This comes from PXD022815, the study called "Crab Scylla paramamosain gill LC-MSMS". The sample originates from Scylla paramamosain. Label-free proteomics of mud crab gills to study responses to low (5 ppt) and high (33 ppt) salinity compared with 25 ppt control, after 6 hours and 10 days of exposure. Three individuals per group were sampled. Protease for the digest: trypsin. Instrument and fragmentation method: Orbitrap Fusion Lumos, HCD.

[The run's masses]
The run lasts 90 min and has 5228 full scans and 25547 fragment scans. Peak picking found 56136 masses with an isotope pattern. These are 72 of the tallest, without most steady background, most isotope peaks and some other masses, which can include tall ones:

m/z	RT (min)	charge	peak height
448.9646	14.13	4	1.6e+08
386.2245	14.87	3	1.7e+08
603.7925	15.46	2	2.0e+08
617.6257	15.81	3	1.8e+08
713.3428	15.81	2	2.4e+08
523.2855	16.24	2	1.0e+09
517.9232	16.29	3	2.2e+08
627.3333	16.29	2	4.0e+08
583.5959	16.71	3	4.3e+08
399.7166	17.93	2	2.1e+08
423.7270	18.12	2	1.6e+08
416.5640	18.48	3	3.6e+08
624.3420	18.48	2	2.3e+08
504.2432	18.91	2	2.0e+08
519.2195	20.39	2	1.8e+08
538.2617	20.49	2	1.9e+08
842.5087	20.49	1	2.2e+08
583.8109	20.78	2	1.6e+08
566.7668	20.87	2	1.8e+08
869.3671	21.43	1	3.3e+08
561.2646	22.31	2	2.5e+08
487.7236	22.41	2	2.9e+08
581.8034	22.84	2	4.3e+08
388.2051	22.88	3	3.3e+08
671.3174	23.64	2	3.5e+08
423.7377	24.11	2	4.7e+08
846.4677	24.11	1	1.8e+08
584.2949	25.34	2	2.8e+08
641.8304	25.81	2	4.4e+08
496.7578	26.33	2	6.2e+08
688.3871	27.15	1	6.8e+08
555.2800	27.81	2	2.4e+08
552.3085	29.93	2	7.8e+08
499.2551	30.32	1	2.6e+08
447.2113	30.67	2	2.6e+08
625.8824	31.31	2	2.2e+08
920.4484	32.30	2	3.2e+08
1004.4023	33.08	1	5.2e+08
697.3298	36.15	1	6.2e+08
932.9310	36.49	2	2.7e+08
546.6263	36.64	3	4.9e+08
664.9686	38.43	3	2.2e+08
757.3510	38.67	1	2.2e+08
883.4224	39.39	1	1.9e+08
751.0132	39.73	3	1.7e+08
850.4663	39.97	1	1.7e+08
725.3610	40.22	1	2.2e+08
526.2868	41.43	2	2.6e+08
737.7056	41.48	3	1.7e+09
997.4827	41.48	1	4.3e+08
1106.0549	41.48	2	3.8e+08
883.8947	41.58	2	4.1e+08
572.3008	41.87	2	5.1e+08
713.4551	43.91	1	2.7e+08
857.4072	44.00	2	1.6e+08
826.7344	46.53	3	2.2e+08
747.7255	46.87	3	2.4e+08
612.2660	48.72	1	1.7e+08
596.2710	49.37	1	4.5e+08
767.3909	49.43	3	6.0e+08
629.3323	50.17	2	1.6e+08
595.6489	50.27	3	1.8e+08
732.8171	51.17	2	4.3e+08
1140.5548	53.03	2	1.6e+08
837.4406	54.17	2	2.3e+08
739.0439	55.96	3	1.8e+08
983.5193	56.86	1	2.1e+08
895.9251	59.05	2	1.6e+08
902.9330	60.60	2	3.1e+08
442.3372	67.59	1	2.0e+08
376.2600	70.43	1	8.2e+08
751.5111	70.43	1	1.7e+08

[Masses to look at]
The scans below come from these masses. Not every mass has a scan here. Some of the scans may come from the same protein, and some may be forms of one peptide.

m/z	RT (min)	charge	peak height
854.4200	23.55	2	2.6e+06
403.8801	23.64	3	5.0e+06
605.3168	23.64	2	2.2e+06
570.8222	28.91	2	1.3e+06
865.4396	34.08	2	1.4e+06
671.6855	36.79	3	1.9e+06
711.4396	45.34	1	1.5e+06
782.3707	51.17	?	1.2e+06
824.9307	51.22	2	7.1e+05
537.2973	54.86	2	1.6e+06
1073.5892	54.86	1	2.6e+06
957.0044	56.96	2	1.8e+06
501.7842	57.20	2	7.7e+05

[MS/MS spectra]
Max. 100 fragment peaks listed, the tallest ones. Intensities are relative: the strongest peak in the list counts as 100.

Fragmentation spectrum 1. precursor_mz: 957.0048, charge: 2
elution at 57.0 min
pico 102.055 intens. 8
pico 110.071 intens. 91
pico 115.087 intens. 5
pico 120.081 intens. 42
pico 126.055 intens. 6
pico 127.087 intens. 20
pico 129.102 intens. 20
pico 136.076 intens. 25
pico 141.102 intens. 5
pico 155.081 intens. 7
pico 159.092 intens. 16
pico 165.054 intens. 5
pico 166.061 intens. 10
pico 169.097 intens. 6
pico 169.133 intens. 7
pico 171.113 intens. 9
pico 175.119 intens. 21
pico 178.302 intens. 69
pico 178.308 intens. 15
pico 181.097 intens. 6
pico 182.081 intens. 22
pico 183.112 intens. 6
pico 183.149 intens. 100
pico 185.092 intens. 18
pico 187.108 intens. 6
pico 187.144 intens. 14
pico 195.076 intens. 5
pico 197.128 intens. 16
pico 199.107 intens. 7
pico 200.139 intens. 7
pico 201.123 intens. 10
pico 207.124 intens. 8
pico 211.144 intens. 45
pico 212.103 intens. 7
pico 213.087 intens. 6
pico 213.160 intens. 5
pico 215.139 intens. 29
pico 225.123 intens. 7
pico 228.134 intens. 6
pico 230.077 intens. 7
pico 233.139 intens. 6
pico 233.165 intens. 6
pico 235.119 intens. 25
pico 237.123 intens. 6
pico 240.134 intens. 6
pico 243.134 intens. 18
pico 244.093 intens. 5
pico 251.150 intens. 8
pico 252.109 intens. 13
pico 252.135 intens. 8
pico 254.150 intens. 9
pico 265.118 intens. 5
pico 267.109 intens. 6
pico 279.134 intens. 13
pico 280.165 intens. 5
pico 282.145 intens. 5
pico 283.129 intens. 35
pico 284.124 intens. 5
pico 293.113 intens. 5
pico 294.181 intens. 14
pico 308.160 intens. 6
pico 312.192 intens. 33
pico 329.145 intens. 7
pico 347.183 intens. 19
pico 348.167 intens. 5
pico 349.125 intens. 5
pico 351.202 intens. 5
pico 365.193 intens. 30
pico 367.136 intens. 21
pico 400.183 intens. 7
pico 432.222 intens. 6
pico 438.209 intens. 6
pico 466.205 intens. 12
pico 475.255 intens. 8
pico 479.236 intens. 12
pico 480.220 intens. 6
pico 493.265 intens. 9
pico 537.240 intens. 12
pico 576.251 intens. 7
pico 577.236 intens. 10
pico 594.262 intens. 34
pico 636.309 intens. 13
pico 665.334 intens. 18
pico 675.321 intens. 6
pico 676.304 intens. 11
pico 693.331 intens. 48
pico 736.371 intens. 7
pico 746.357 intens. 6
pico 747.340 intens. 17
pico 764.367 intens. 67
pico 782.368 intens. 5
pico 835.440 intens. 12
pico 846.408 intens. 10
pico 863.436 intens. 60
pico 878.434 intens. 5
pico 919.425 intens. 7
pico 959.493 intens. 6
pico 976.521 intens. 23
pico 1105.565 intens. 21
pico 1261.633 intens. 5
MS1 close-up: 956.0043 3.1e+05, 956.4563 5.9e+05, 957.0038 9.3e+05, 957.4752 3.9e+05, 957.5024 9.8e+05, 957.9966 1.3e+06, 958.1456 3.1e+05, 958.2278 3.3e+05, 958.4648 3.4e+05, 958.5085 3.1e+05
Annotated peaks:
182.081,y1 +Y
283.129,y2 +T
493.265,y4 +PI
228.134,b2 +NL
365.193,b3 +H
479.236,b4 +N
594.262,b5 +D
693.331,b6 +V
764.367,b7 +A
863.436,b8 +V
432.222,b8^2
976.521,b9 +L
1105.565,b10 +E
265.118,y2-18
475.255,y4-18
347.183,b3-18
348.167,b3-17
576.251,b5-18
577.236,b5-17
675.321,b6-18
676.304,b6-17
746.357,b7-18
747.340,b7-17
846.408,b8-17
959.493,b9-17
200.139,a2
665.334,a6
736.371,a7
835.440,a8
294.181,internal-TPI-18
312.192,internal-TPI
329.145,internal-NDV
367.136,internal-HND
400.183,internal-NDVA
466.205,internal-HNDV
480.220,internal-LHND
102.055,immonium E
110.071,immonium H
136.076,immonium Y
Sequence: NLHNDVAVLELTTPITY
Posterior probability: 99%
Source protein: Peptidase S1 domain-containing protein (O3P69_016457, A0AAW0TGC7)

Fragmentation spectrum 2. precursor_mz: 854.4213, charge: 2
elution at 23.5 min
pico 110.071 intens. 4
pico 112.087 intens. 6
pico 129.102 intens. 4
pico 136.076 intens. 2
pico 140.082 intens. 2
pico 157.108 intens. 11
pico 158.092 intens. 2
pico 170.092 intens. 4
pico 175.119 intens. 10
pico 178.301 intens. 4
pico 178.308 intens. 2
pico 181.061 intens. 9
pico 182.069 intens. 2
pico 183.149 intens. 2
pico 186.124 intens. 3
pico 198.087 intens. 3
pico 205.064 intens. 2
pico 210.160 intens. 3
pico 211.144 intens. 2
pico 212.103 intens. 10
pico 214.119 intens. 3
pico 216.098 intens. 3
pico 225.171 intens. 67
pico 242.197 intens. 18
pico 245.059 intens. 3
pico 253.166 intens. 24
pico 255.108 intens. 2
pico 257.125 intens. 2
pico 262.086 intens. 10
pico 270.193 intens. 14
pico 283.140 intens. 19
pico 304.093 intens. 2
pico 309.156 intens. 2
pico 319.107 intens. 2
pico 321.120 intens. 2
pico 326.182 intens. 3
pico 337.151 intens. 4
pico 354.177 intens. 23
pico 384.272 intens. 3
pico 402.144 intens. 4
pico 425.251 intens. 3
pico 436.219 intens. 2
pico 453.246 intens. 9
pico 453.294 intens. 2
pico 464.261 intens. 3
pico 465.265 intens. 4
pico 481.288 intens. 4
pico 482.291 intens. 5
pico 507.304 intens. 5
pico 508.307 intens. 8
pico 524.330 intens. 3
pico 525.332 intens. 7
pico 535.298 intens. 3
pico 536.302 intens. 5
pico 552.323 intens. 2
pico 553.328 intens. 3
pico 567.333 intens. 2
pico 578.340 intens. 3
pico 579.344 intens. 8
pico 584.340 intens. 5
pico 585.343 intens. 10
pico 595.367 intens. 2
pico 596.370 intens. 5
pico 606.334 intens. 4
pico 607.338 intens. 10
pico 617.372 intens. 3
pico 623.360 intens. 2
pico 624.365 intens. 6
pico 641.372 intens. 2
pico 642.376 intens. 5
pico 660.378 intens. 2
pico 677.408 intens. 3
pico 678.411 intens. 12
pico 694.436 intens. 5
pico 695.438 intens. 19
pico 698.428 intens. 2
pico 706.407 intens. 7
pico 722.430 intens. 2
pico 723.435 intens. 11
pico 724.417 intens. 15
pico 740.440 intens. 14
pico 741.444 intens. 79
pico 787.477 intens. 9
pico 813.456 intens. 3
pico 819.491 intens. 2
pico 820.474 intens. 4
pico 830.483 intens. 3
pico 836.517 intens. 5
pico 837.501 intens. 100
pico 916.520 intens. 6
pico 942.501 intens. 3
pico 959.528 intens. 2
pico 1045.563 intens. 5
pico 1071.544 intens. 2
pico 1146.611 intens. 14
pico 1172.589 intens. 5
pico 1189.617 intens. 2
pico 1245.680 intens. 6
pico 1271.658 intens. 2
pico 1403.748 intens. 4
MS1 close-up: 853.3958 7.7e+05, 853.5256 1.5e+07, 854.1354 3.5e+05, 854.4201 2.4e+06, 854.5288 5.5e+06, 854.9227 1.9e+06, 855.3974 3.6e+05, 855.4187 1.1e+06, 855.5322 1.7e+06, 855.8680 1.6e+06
Annotated peaks: nothing assigned
Sequence: none found

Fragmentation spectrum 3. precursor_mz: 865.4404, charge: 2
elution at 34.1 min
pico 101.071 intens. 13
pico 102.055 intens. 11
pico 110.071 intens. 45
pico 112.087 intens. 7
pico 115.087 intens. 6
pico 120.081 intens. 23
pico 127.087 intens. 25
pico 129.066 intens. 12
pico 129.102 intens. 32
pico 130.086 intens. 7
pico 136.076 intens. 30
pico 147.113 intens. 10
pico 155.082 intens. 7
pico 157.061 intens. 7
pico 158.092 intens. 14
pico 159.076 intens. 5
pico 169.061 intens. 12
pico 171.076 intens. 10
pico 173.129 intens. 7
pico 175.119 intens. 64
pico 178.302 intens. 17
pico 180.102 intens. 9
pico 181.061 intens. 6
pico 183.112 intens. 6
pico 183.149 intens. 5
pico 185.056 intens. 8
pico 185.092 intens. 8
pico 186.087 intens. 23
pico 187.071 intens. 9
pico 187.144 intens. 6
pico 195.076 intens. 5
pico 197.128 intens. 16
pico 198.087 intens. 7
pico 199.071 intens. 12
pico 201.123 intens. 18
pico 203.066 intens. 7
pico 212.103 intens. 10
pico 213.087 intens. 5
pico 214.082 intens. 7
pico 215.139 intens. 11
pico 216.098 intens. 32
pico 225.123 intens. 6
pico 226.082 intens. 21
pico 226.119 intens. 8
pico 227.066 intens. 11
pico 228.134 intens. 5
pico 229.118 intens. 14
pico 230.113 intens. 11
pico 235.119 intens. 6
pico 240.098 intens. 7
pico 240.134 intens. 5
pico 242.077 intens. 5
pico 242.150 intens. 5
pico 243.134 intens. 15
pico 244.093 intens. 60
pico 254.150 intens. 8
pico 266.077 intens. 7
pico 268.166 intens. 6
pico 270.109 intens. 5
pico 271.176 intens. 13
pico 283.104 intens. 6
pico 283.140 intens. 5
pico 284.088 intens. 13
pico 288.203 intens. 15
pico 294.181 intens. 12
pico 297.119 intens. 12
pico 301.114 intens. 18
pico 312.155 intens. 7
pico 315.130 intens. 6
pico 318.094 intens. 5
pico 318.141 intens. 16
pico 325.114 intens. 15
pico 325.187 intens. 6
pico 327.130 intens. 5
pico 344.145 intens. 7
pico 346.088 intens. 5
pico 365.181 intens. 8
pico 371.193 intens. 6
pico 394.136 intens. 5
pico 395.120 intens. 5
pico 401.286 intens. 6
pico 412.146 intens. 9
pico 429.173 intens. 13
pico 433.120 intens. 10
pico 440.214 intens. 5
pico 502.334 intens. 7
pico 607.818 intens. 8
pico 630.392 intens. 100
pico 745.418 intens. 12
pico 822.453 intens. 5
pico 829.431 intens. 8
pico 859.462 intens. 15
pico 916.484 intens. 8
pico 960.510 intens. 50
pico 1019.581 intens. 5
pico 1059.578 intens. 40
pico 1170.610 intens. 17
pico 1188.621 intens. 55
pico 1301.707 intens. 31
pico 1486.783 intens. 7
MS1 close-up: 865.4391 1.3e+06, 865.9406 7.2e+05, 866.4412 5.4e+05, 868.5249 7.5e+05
Annotated peaks:
175.119,y1 +R
288.203,y2 +L
401.286,y3 +I
502.334,y4 +T
630.392,y6 +GA
745.418,y7 +D
859.462,y8 +N
960.510,y9 +T
1059.578,y10 +V
1188.621,y11 +E
1301.707,y12 +I
1486.783,y14 +GQ
244.093,b2 +NE
301.114,b3 +G
429.173,b4 +Q
158.092,y1-17
271.176,y2-17
1170.610,y11-18
226.082,b2-18
227.066,b2-17
283.104,b3-18
284.088,b3-17
412.146,b4-17
216.098,a2
129.066,internal-GA
159.076,internal-EG-28
169.061,internal-EG-18
173.129,internal-VT-28
183.112,internal-VT-18
186.087,internal-GQ
187.071,internal-EG
187.144,internal-TI-28
197.128,internal-TI-18
201.123,internal-VT
212.103,internal-GAT-18
215.139,internal-TI
225.123,internal-IE-18
229.118,internal-EV
230.113,internal-GAT
242.150,internal-QI
243.134,internal-IE
297.119,internal-EGQ-18
315.130,internal-EGQ
371.193,internal-QIE
101.071,immonium Q
102.055,immonium E
112.087,immonium R-17
Sequence: NEGQIEVTNDGATILR
Posterior probability: 99%
Source protein: T-complex protein 1 subunit beta (O3P69_019306, A0AAW0SX82)

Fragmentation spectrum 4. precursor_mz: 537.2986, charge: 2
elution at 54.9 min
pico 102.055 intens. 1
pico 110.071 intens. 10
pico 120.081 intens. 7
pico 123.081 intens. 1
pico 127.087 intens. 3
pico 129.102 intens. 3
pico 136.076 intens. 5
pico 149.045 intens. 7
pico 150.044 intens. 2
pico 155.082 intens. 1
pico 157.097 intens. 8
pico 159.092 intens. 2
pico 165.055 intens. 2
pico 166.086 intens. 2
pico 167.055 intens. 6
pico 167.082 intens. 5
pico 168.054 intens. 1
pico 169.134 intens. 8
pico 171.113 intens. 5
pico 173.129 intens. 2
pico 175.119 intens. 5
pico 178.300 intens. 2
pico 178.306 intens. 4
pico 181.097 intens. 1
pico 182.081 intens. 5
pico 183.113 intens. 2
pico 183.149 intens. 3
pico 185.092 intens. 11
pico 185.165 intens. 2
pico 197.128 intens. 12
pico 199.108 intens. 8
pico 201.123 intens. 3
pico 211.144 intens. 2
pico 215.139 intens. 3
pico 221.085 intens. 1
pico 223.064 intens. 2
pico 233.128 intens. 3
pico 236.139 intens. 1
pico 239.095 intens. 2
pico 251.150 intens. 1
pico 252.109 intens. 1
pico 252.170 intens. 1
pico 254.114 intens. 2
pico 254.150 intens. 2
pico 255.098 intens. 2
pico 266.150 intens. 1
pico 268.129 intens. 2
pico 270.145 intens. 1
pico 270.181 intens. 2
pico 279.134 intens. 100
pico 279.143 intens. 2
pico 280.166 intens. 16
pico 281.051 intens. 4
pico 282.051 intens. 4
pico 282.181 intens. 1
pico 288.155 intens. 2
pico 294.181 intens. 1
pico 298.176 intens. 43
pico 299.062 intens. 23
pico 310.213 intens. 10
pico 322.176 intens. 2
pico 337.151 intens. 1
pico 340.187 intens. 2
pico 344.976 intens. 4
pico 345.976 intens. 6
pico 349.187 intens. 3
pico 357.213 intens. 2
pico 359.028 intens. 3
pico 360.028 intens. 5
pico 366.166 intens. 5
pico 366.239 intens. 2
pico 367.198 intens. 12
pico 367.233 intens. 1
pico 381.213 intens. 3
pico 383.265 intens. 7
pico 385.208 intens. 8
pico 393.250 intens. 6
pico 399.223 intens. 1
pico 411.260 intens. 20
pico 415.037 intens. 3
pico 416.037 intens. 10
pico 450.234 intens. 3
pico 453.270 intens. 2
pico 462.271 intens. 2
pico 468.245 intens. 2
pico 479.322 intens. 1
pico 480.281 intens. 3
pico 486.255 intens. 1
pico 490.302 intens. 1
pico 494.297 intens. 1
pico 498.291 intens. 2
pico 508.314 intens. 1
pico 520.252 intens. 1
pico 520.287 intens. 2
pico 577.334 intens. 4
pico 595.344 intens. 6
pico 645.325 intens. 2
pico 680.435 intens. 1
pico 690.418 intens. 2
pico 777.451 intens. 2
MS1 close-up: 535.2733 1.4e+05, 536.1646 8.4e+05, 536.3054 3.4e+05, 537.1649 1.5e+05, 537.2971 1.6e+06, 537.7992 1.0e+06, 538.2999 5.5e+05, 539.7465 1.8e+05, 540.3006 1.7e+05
Annotated peaks:
182.081,y1 +Y
279.134,y2 +P
366.166,y3 +S
199.108,b2 +TP
298.176,b3 +V
411.260,b4 +L
508.314,b5 +P
595.344,b6 +S
645.325,y6-18
181.097,b2-18
280.166,b3-18
393.250,b4-18
490.302,b5-18
577.334,b6-18
690.418,b7-18
777.451,b8-18
171.113,a2
270.181,a3
383.265,a4
157.097,internal-PS-28
167.082,internal-PS-18
169.134,internal-PV-28
173.129,internal-SL-28
183.113,internal-SL-18
183.149,internal-LP-28
185.092,internal-PS
197.128,internal-PV
201.123,internal-SL
211.144,internal-LP
270.145,internal-SLS-18
288.155,internal-SLS
310.213,internal-PVL
385.208,internal-PSLS
494.297,internal-PVLPS
136.076,immonium Y
Sequence: TPVLPSLSPY
Posterior probability: 99%
Source protein: Failed axon connections protein (O3P69_000460, A0AAW0UWF6)

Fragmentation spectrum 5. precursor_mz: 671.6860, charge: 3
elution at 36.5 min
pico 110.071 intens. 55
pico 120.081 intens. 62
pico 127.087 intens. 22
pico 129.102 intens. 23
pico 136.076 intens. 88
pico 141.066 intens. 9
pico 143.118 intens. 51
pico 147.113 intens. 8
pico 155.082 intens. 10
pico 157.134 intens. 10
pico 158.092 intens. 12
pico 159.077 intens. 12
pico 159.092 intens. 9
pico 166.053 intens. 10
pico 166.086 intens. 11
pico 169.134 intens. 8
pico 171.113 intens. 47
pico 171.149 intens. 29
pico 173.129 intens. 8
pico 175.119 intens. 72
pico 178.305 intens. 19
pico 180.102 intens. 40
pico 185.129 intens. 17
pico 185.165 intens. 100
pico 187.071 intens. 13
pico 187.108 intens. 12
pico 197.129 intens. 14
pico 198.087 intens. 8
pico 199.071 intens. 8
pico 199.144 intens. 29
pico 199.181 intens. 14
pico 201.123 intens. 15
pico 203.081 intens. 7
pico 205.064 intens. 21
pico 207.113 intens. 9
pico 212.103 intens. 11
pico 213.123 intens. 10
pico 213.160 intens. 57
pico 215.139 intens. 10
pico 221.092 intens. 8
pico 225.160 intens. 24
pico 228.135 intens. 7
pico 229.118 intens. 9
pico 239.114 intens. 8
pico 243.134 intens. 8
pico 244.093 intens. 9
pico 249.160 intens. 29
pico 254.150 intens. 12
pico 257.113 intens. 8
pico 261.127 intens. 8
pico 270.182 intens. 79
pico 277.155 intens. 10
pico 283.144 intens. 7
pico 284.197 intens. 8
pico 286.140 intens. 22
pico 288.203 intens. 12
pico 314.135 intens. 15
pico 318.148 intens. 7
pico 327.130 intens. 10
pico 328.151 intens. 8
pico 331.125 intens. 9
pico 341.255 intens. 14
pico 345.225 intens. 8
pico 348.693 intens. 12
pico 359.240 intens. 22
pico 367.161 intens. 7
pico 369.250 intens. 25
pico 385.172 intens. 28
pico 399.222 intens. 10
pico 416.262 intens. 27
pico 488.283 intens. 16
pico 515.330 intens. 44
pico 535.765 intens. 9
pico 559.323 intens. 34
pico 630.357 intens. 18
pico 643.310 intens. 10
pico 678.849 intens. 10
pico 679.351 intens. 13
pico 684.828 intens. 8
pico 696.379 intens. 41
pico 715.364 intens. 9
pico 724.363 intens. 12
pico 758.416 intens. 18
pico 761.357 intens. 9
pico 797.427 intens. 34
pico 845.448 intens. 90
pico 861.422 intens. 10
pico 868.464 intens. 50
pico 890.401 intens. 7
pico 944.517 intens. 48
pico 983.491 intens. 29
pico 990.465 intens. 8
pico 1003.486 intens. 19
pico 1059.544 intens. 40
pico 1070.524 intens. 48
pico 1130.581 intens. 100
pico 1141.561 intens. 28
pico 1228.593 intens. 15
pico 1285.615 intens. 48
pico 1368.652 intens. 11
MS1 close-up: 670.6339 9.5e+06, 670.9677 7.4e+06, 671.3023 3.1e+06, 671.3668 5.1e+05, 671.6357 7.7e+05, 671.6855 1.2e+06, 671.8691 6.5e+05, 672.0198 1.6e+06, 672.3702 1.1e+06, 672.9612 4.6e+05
Annotated peaks:
175.119,y1 +R
288.203,y2 +I
359.240,y3 +A
488.283,y4 +E
559.323,y5 +A
696.379,y6 +H
348.693,y6^2
797.427,y7 +T
868.464,y8 +A
983.491,y9 +D
1070.524,y10 +S
535.765,y10^2
1141.561,y11 +A
1228.593,y12 +S
1285.615,y13 +G
643.310,y13^2
171.113,b2 +GL
270.182,b3 +V
369.250,b4 +V
158.092,y1-17
679.351,y6-17
1368.652,y14-64
143.118,a2
341.255,a4
318.148,internal-LM[Oxidation]G
110.071,immonium H
Sequence: GLVVVLM[Oxidation]GSASDATHAEAIR
Posterior probability: 99%
Source protein: PurE domain-containing protein (O3P69_013799, A0AAW0SQZ4)
Likely also present: LVADVSQDVAGLR, 2+, precursor 671.87. Ions: b2 213.160, b3 284.197, y3 345.225, b4 399.222, y4 416.262, y5 515.330, y6 630.357, y7 758.416, y8 845.448, y9 944.517, y10 1059.544, y11 1130.581

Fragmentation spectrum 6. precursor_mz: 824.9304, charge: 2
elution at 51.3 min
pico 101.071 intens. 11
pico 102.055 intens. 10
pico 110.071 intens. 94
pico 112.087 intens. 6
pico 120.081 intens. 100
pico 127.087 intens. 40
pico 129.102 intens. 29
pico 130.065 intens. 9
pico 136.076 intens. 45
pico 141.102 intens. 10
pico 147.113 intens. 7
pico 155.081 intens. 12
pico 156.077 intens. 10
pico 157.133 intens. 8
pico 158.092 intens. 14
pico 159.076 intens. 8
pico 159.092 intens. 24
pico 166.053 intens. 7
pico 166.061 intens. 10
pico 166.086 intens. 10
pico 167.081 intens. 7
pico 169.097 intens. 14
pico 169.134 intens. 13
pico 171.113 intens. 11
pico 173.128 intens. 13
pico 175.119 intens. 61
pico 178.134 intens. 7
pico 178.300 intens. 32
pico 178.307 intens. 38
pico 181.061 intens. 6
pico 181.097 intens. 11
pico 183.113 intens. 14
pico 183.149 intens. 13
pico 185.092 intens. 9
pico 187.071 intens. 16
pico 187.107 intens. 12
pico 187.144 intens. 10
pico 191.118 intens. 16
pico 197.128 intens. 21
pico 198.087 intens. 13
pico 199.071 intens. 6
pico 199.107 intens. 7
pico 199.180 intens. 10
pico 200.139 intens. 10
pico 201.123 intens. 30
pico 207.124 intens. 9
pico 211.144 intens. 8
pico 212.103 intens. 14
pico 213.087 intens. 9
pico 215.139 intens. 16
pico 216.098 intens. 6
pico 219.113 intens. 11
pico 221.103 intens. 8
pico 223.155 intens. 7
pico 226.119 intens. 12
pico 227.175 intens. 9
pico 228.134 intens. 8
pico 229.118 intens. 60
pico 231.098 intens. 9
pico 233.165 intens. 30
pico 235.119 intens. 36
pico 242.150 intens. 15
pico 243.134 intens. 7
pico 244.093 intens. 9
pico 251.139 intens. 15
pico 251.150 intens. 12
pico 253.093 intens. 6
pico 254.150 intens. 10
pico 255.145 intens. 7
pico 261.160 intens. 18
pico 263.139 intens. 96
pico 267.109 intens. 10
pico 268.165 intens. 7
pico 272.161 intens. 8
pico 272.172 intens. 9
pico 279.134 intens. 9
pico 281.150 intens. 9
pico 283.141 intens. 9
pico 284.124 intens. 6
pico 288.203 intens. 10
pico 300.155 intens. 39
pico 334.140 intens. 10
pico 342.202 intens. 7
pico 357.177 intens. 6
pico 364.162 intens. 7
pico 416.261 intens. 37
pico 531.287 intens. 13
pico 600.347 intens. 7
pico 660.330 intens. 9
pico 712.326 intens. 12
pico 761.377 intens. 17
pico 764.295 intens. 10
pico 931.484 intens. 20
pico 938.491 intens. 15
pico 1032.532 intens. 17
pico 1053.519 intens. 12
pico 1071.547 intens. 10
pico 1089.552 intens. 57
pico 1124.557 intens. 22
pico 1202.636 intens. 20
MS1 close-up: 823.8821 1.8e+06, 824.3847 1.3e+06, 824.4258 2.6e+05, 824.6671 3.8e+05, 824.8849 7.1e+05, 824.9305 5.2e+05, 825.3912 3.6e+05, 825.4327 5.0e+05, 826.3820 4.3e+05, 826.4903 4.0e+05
Annotated peaks:
175.119,y1 +R
288.203,y2 +L
416.261,y3 +Q
531.287,y4 +D
660.330,y5 +E
761.377,y6 +T
931.484,y8 +GL
1032.532,y9 +T
1089.552,y10 +G
1202.636,y11 +L
229.118,b2 +LD
300.155,b3 +A
158.092,y1-17
1071.547,y10-18
201.123,a2
272.161,a3
198.087,internal-GTG-18
216.098,internal-GTG
334.140,internal-DAF
357.177,internal-DQL
101.071,immonium Q
102.055,immonium E
112.087,immonium R-17
120.081,immonium F
Sequence: LDAFLGTGLTEDQLR
Posterior probability: 99%
Source protein: Sulfotransferase domain-containing protein (O3P69_006637, A0AAW0U186)

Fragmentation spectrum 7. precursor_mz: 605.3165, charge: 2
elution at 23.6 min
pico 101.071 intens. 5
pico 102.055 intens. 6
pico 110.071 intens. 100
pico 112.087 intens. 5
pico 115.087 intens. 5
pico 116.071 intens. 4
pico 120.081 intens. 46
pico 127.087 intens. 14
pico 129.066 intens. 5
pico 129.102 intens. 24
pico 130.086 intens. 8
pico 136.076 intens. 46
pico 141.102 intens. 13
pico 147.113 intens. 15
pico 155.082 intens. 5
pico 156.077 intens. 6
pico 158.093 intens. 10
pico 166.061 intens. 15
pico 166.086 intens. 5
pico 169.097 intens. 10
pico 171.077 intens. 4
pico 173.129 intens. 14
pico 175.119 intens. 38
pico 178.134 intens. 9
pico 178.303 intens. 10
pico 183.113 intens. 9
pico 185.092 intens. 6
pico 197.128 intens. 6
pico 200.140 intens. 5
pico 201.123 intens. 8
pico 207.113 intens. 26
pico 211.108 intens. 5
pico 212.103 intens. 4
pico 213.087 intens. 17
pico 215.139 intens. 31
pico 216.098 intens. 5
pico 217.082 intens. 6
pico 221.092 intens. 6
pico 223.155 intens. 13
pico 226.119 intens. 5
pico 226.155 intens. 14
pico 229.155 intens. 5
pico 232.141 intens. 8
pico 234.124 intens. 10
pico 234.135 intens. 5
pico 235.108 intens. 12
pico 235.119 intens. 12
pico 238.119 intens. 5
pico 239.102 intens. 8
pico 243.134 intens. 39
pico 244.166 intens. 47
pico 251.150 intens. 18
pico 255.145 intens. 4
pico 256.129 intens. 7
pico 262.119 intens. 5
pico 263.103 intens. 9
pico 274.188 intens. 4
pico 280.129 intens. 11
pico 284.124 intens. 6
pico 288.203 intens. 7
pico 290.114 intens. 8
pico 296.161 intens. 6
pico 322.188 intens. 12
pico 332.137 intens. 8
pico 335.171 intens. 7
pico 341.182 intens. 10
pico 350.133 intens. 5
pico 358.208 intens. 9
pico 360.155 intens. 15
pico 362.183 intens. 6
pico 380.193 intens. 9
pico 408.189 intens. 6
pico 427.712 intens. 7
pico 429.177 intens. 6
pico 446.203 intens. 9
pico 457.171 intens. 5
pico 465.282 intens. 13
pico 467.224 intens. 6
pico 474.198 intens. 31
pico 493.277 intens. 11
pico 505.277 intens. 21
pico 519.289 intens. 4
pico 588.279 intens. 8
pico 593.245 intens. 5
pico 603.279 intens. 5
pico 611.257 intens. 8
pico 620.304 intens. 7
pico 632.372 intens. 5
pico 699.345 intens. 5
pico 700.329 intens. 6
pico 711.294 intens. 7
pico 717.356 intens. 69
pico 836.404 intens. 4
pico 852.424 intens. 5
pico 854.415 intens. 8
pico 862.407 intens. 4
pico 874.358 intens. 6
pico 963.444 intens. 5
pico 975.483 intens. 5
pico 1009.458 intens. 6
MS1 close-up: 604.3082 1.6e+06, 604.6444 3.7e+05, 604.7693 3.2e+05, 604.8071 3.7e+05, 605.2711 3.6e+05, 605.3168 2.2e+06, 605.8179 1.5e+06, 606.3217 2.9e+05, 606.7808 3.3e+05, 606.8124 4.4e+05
Annotated peaks:
147.113,y1 +K
244.166,y2 +P
358.208,y3 +N
505.277,y4 +F
620.304,y5 +D
717.356,y6 +P
854.415,y7 +H
427.712,y7^2
243.134,b2 +IE
493.277,b4 +IH
852.424,b7 +PDF
129.102,y1-18
130.086,y1-17
226.155,y2-18
341.182,y3-17
603.279,y5-17
699.345,y6-18
700.329,y6-17
836.404,y7-18
215.139,a2
465.282,a4
360.155,internal-PDF
362.183,internal-EIH-18
380.193,internal-EIH
474.198,internal-PDFN
102.055,immonium E
110.071,immonium H
120.081,immonium F
Sequence: IEIHPDFNPK
Posterior probability: 99%
Source protein: Peptidase S1 domain-containing protein (O3P69_016457, A0AAW0TGC7)

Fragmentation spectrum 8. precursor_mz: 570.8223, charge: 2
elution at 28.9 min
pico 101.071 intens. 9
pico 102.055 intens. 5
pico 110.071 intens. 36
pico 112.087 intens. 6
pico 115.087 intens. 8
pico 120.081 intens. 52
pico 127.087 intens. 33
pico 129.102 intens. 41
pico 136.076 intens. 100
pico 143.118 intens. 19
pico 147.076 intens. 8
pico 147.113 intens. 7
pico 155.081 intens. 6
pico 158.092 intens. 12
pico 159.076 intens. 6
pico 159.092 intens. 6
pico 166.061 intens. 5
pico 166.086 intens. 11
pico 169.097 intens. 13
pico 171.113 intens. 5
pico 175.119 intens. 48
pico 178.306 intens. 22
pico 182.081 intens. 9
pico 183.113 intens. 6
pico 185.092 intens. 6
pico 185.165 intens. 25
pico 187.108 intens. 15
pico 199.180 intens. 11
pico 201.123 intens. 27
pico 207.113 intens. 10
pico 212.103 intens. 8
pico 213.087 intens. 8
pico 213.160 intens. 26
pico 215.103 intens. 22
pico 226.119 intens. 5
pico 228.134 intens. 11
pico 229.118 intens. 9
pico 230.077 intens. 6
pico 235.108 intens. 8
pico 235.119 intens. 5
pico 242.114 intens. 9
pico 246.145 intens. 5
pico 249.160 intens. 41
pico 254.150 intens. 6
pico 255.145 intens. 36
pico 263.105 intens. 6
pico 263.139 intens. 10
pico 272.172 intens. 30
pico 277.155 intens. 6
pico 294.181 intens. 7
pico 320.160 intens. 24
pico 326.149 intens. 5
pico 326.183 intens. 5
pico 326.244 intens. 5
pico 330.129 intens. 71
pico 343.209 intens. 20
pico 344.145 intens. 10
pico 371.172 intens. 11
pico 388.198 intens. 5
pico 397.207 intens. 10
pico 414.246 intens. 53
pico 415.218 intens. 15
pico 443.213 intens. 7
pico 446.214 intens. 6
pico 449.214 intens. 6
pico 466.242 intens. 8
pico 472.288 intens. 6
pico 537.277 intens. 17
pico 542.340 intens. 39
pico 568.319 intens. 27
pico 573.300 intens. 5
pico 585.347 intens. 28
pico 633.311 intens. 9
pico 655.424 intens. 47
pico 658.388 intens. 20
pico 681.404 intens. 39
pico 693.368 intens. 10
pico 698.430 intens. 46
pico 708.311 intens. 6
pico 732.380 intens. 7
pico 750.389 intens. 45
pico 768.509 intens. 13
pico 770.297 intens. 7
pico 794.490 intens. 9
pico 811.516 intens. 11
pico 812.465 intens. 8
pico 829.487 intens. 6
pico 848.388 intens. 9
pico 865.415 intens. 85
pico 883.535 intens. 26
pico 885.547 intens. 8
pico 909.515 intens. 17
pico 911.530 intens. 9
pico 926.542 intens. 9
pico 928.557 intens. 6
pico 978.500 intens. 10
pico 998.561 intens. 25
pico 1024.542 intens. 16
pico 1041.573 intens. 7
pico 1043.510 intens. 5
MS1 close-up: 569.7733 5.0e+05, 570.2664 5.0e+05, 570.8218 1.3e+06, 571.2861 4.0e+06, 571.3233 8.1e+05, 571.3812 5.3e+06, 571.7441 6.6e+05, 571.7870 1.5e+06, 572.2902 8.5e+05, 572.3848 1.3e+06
Annotated peaks:
175.119,y1 +R
272.172,y2 +P
343.209,y3 +A
414.246,y4 +A
585.347,y5 +K[Carbamyl]
698.430,y6 +L
811.516,y7 +I
926.542,y8 +D
1041.573,y9 +D
215.103,b2 +VD
330.129,b3 +D
443.213,b4 +I
158.092,y1-17
255.145,y2-17
326.183,y3-17
568.319,y5-17
681.404,y6-17
794.490,y7-17
909.515,y8-17
1024.542,y9-17
187.108,a2
415.218,a4
344.145,internal-DDI
112.087,immonium R-17
Sequence: VDDILK[Carbamyl]AAPR
Posterior probability: 90%
Source protein: T-complex protein 1 subunit beta (O3P69_019306, A0AAW0SX82)

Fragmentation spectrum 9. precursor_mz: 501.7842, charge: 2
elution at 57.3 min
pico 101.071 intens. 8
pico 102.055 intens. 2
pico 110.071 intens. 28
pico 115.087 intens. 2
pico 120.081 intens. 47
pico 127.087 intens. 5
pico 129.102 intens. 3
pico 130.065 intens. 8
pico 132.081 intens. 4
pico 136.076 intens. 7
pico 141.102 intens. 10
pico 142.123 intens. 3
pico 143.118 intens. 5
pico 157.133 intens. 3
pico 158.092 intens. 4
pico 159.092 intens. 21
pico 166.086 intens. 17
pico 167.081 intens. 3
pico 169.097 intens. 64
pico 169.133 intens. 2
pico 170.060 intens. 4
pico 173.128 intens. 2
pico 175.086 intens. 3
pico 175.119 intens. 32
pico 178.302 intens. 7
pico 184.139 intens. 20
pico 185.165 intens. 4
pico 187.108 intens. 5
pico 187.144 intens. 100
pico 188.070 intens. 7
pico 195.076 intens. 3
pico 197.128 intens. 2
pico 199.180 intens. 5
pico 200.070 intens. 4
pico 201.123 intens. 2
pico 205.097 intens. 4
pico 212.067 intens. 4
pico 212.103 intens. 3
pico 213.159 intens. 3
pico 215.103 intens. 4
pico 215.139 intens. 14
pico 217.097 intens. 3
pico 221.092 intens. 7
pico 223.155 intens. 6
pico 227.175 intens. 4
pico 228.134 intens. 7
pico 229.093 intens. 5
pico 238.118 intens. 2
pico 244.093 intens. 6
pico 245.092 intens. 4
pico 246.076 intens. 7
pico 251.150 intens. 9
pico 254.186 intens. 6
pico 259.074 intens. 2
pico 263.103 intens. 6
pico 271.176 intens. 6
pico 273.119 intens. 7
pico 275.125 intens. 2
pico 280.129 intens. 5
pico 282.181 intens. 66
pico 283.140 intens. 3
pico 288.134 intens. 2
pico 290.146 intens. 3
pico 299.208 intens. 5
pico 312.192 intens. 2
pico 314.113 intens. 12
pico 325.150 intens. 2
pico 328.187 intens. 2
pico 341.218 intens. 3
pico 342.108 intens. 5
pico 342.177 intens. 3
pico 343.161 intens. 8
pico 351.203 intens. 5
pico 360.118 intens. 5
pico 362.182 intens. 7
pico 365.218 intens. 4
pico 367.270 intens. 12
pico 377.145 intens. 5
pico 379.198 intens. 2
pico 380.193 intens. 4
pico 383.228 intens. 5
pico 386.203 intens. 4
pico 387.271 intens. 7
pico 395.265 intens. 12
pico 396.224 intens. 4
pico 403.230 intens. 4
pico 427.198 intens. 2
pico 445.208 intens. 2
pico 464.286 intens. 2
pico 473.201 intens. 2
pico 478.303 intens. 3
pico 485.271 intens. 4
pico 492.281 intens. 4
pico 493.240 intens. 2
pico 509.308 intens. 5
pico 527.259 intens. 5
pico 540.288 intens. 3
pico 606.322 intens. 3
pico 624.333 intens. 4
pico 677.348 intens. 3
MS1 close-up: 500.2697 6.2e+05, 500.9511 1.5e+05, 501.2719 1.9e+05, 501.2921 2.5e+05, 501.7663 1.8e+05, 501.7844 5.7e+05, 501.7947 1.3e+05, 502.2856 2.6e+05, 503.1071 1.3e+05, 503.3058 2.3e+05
Annotated peaks:
166.086,y1 +F
280.129,y2 +N
215.139,b2 +TL
312.192,b3 +P
383.228,b4 +A
263.103,y2-17
377.145,y3-17
197.128,b2-18
365.218,b4-18
478.303,b5-18
187.144,a2
282.181,internal-LPA
341.218,internal-IIN
342.177,internal-INN
395.265,internal-LPAI
509.308,internal-PAIIN
120.081,immonium F
Sequence: TLPAIINNF
Posterior probability: 65%
Source protein: Failed axon connections protein (O3P69_000460, A0AAW0UWF6), if the peptide is right

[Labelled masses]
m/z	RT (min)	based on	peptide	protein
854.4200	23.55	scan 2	unknown	-
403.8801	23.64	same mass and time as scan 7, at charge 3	IEIHPDFNPK	Peptidase S1 domain-containing protein (A0AAW0TGC7)
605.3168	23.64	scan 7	IEIHPDFNPK	Peptidase S1 domain-containing protein (A0AAW0TGC7)
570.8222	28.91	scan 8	VDDILK[Carbamyl]AAPR	T-complex protein 1 subunit beta (A0AAW0SX82)
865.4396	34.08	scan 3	NEGQIEVTNDGATILR	T-complex protein 1 subunit beta (A0AAW0SX82)
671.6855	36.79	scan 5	GLVVVLM[Oxidation]GSASDATHAEAIR	PurE domain-containing protein (A0AAW0SQZ4)
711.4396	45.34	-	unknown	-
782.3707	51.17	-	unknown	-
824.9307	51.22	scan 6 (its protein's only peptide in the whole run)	LDAFLGTGLTEDQLR	Sulfotransferase domain-containing protein (A0AAW0U186) (rests on one peptide)
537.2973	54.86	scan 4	TPVLPSLSPY	Failed axon connections protein (A0AAW0UWF6)
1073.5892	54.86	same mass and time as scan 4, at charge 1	TPVLPSLSPY	Failed axon connections protein (A0AAW0UWF6)
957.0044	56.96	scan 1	NLHNDVAVLELTTPITY	Peptidase S1 domain-containing protein (A0AAW0TGC7)
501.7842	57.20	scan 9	TLPAIINNF (uncertain)	Failed axon connections protein (A0AAW0UWF6), if the peptide is right

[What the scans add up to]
- Scans 1 and 7: 2 peptides of Peptidase S1 domain-containing protein (O3P69_016457, A0AAW0TGC7). These scans cover residues 581-607 of its 762 residues.
- Scans 3 and 8: 2 peptides of T-complex protein 1 subunit beta (O3P69_019306, A0AAW0SX82). These scans cover residues 45-60 and 505-514 of its 523 residues.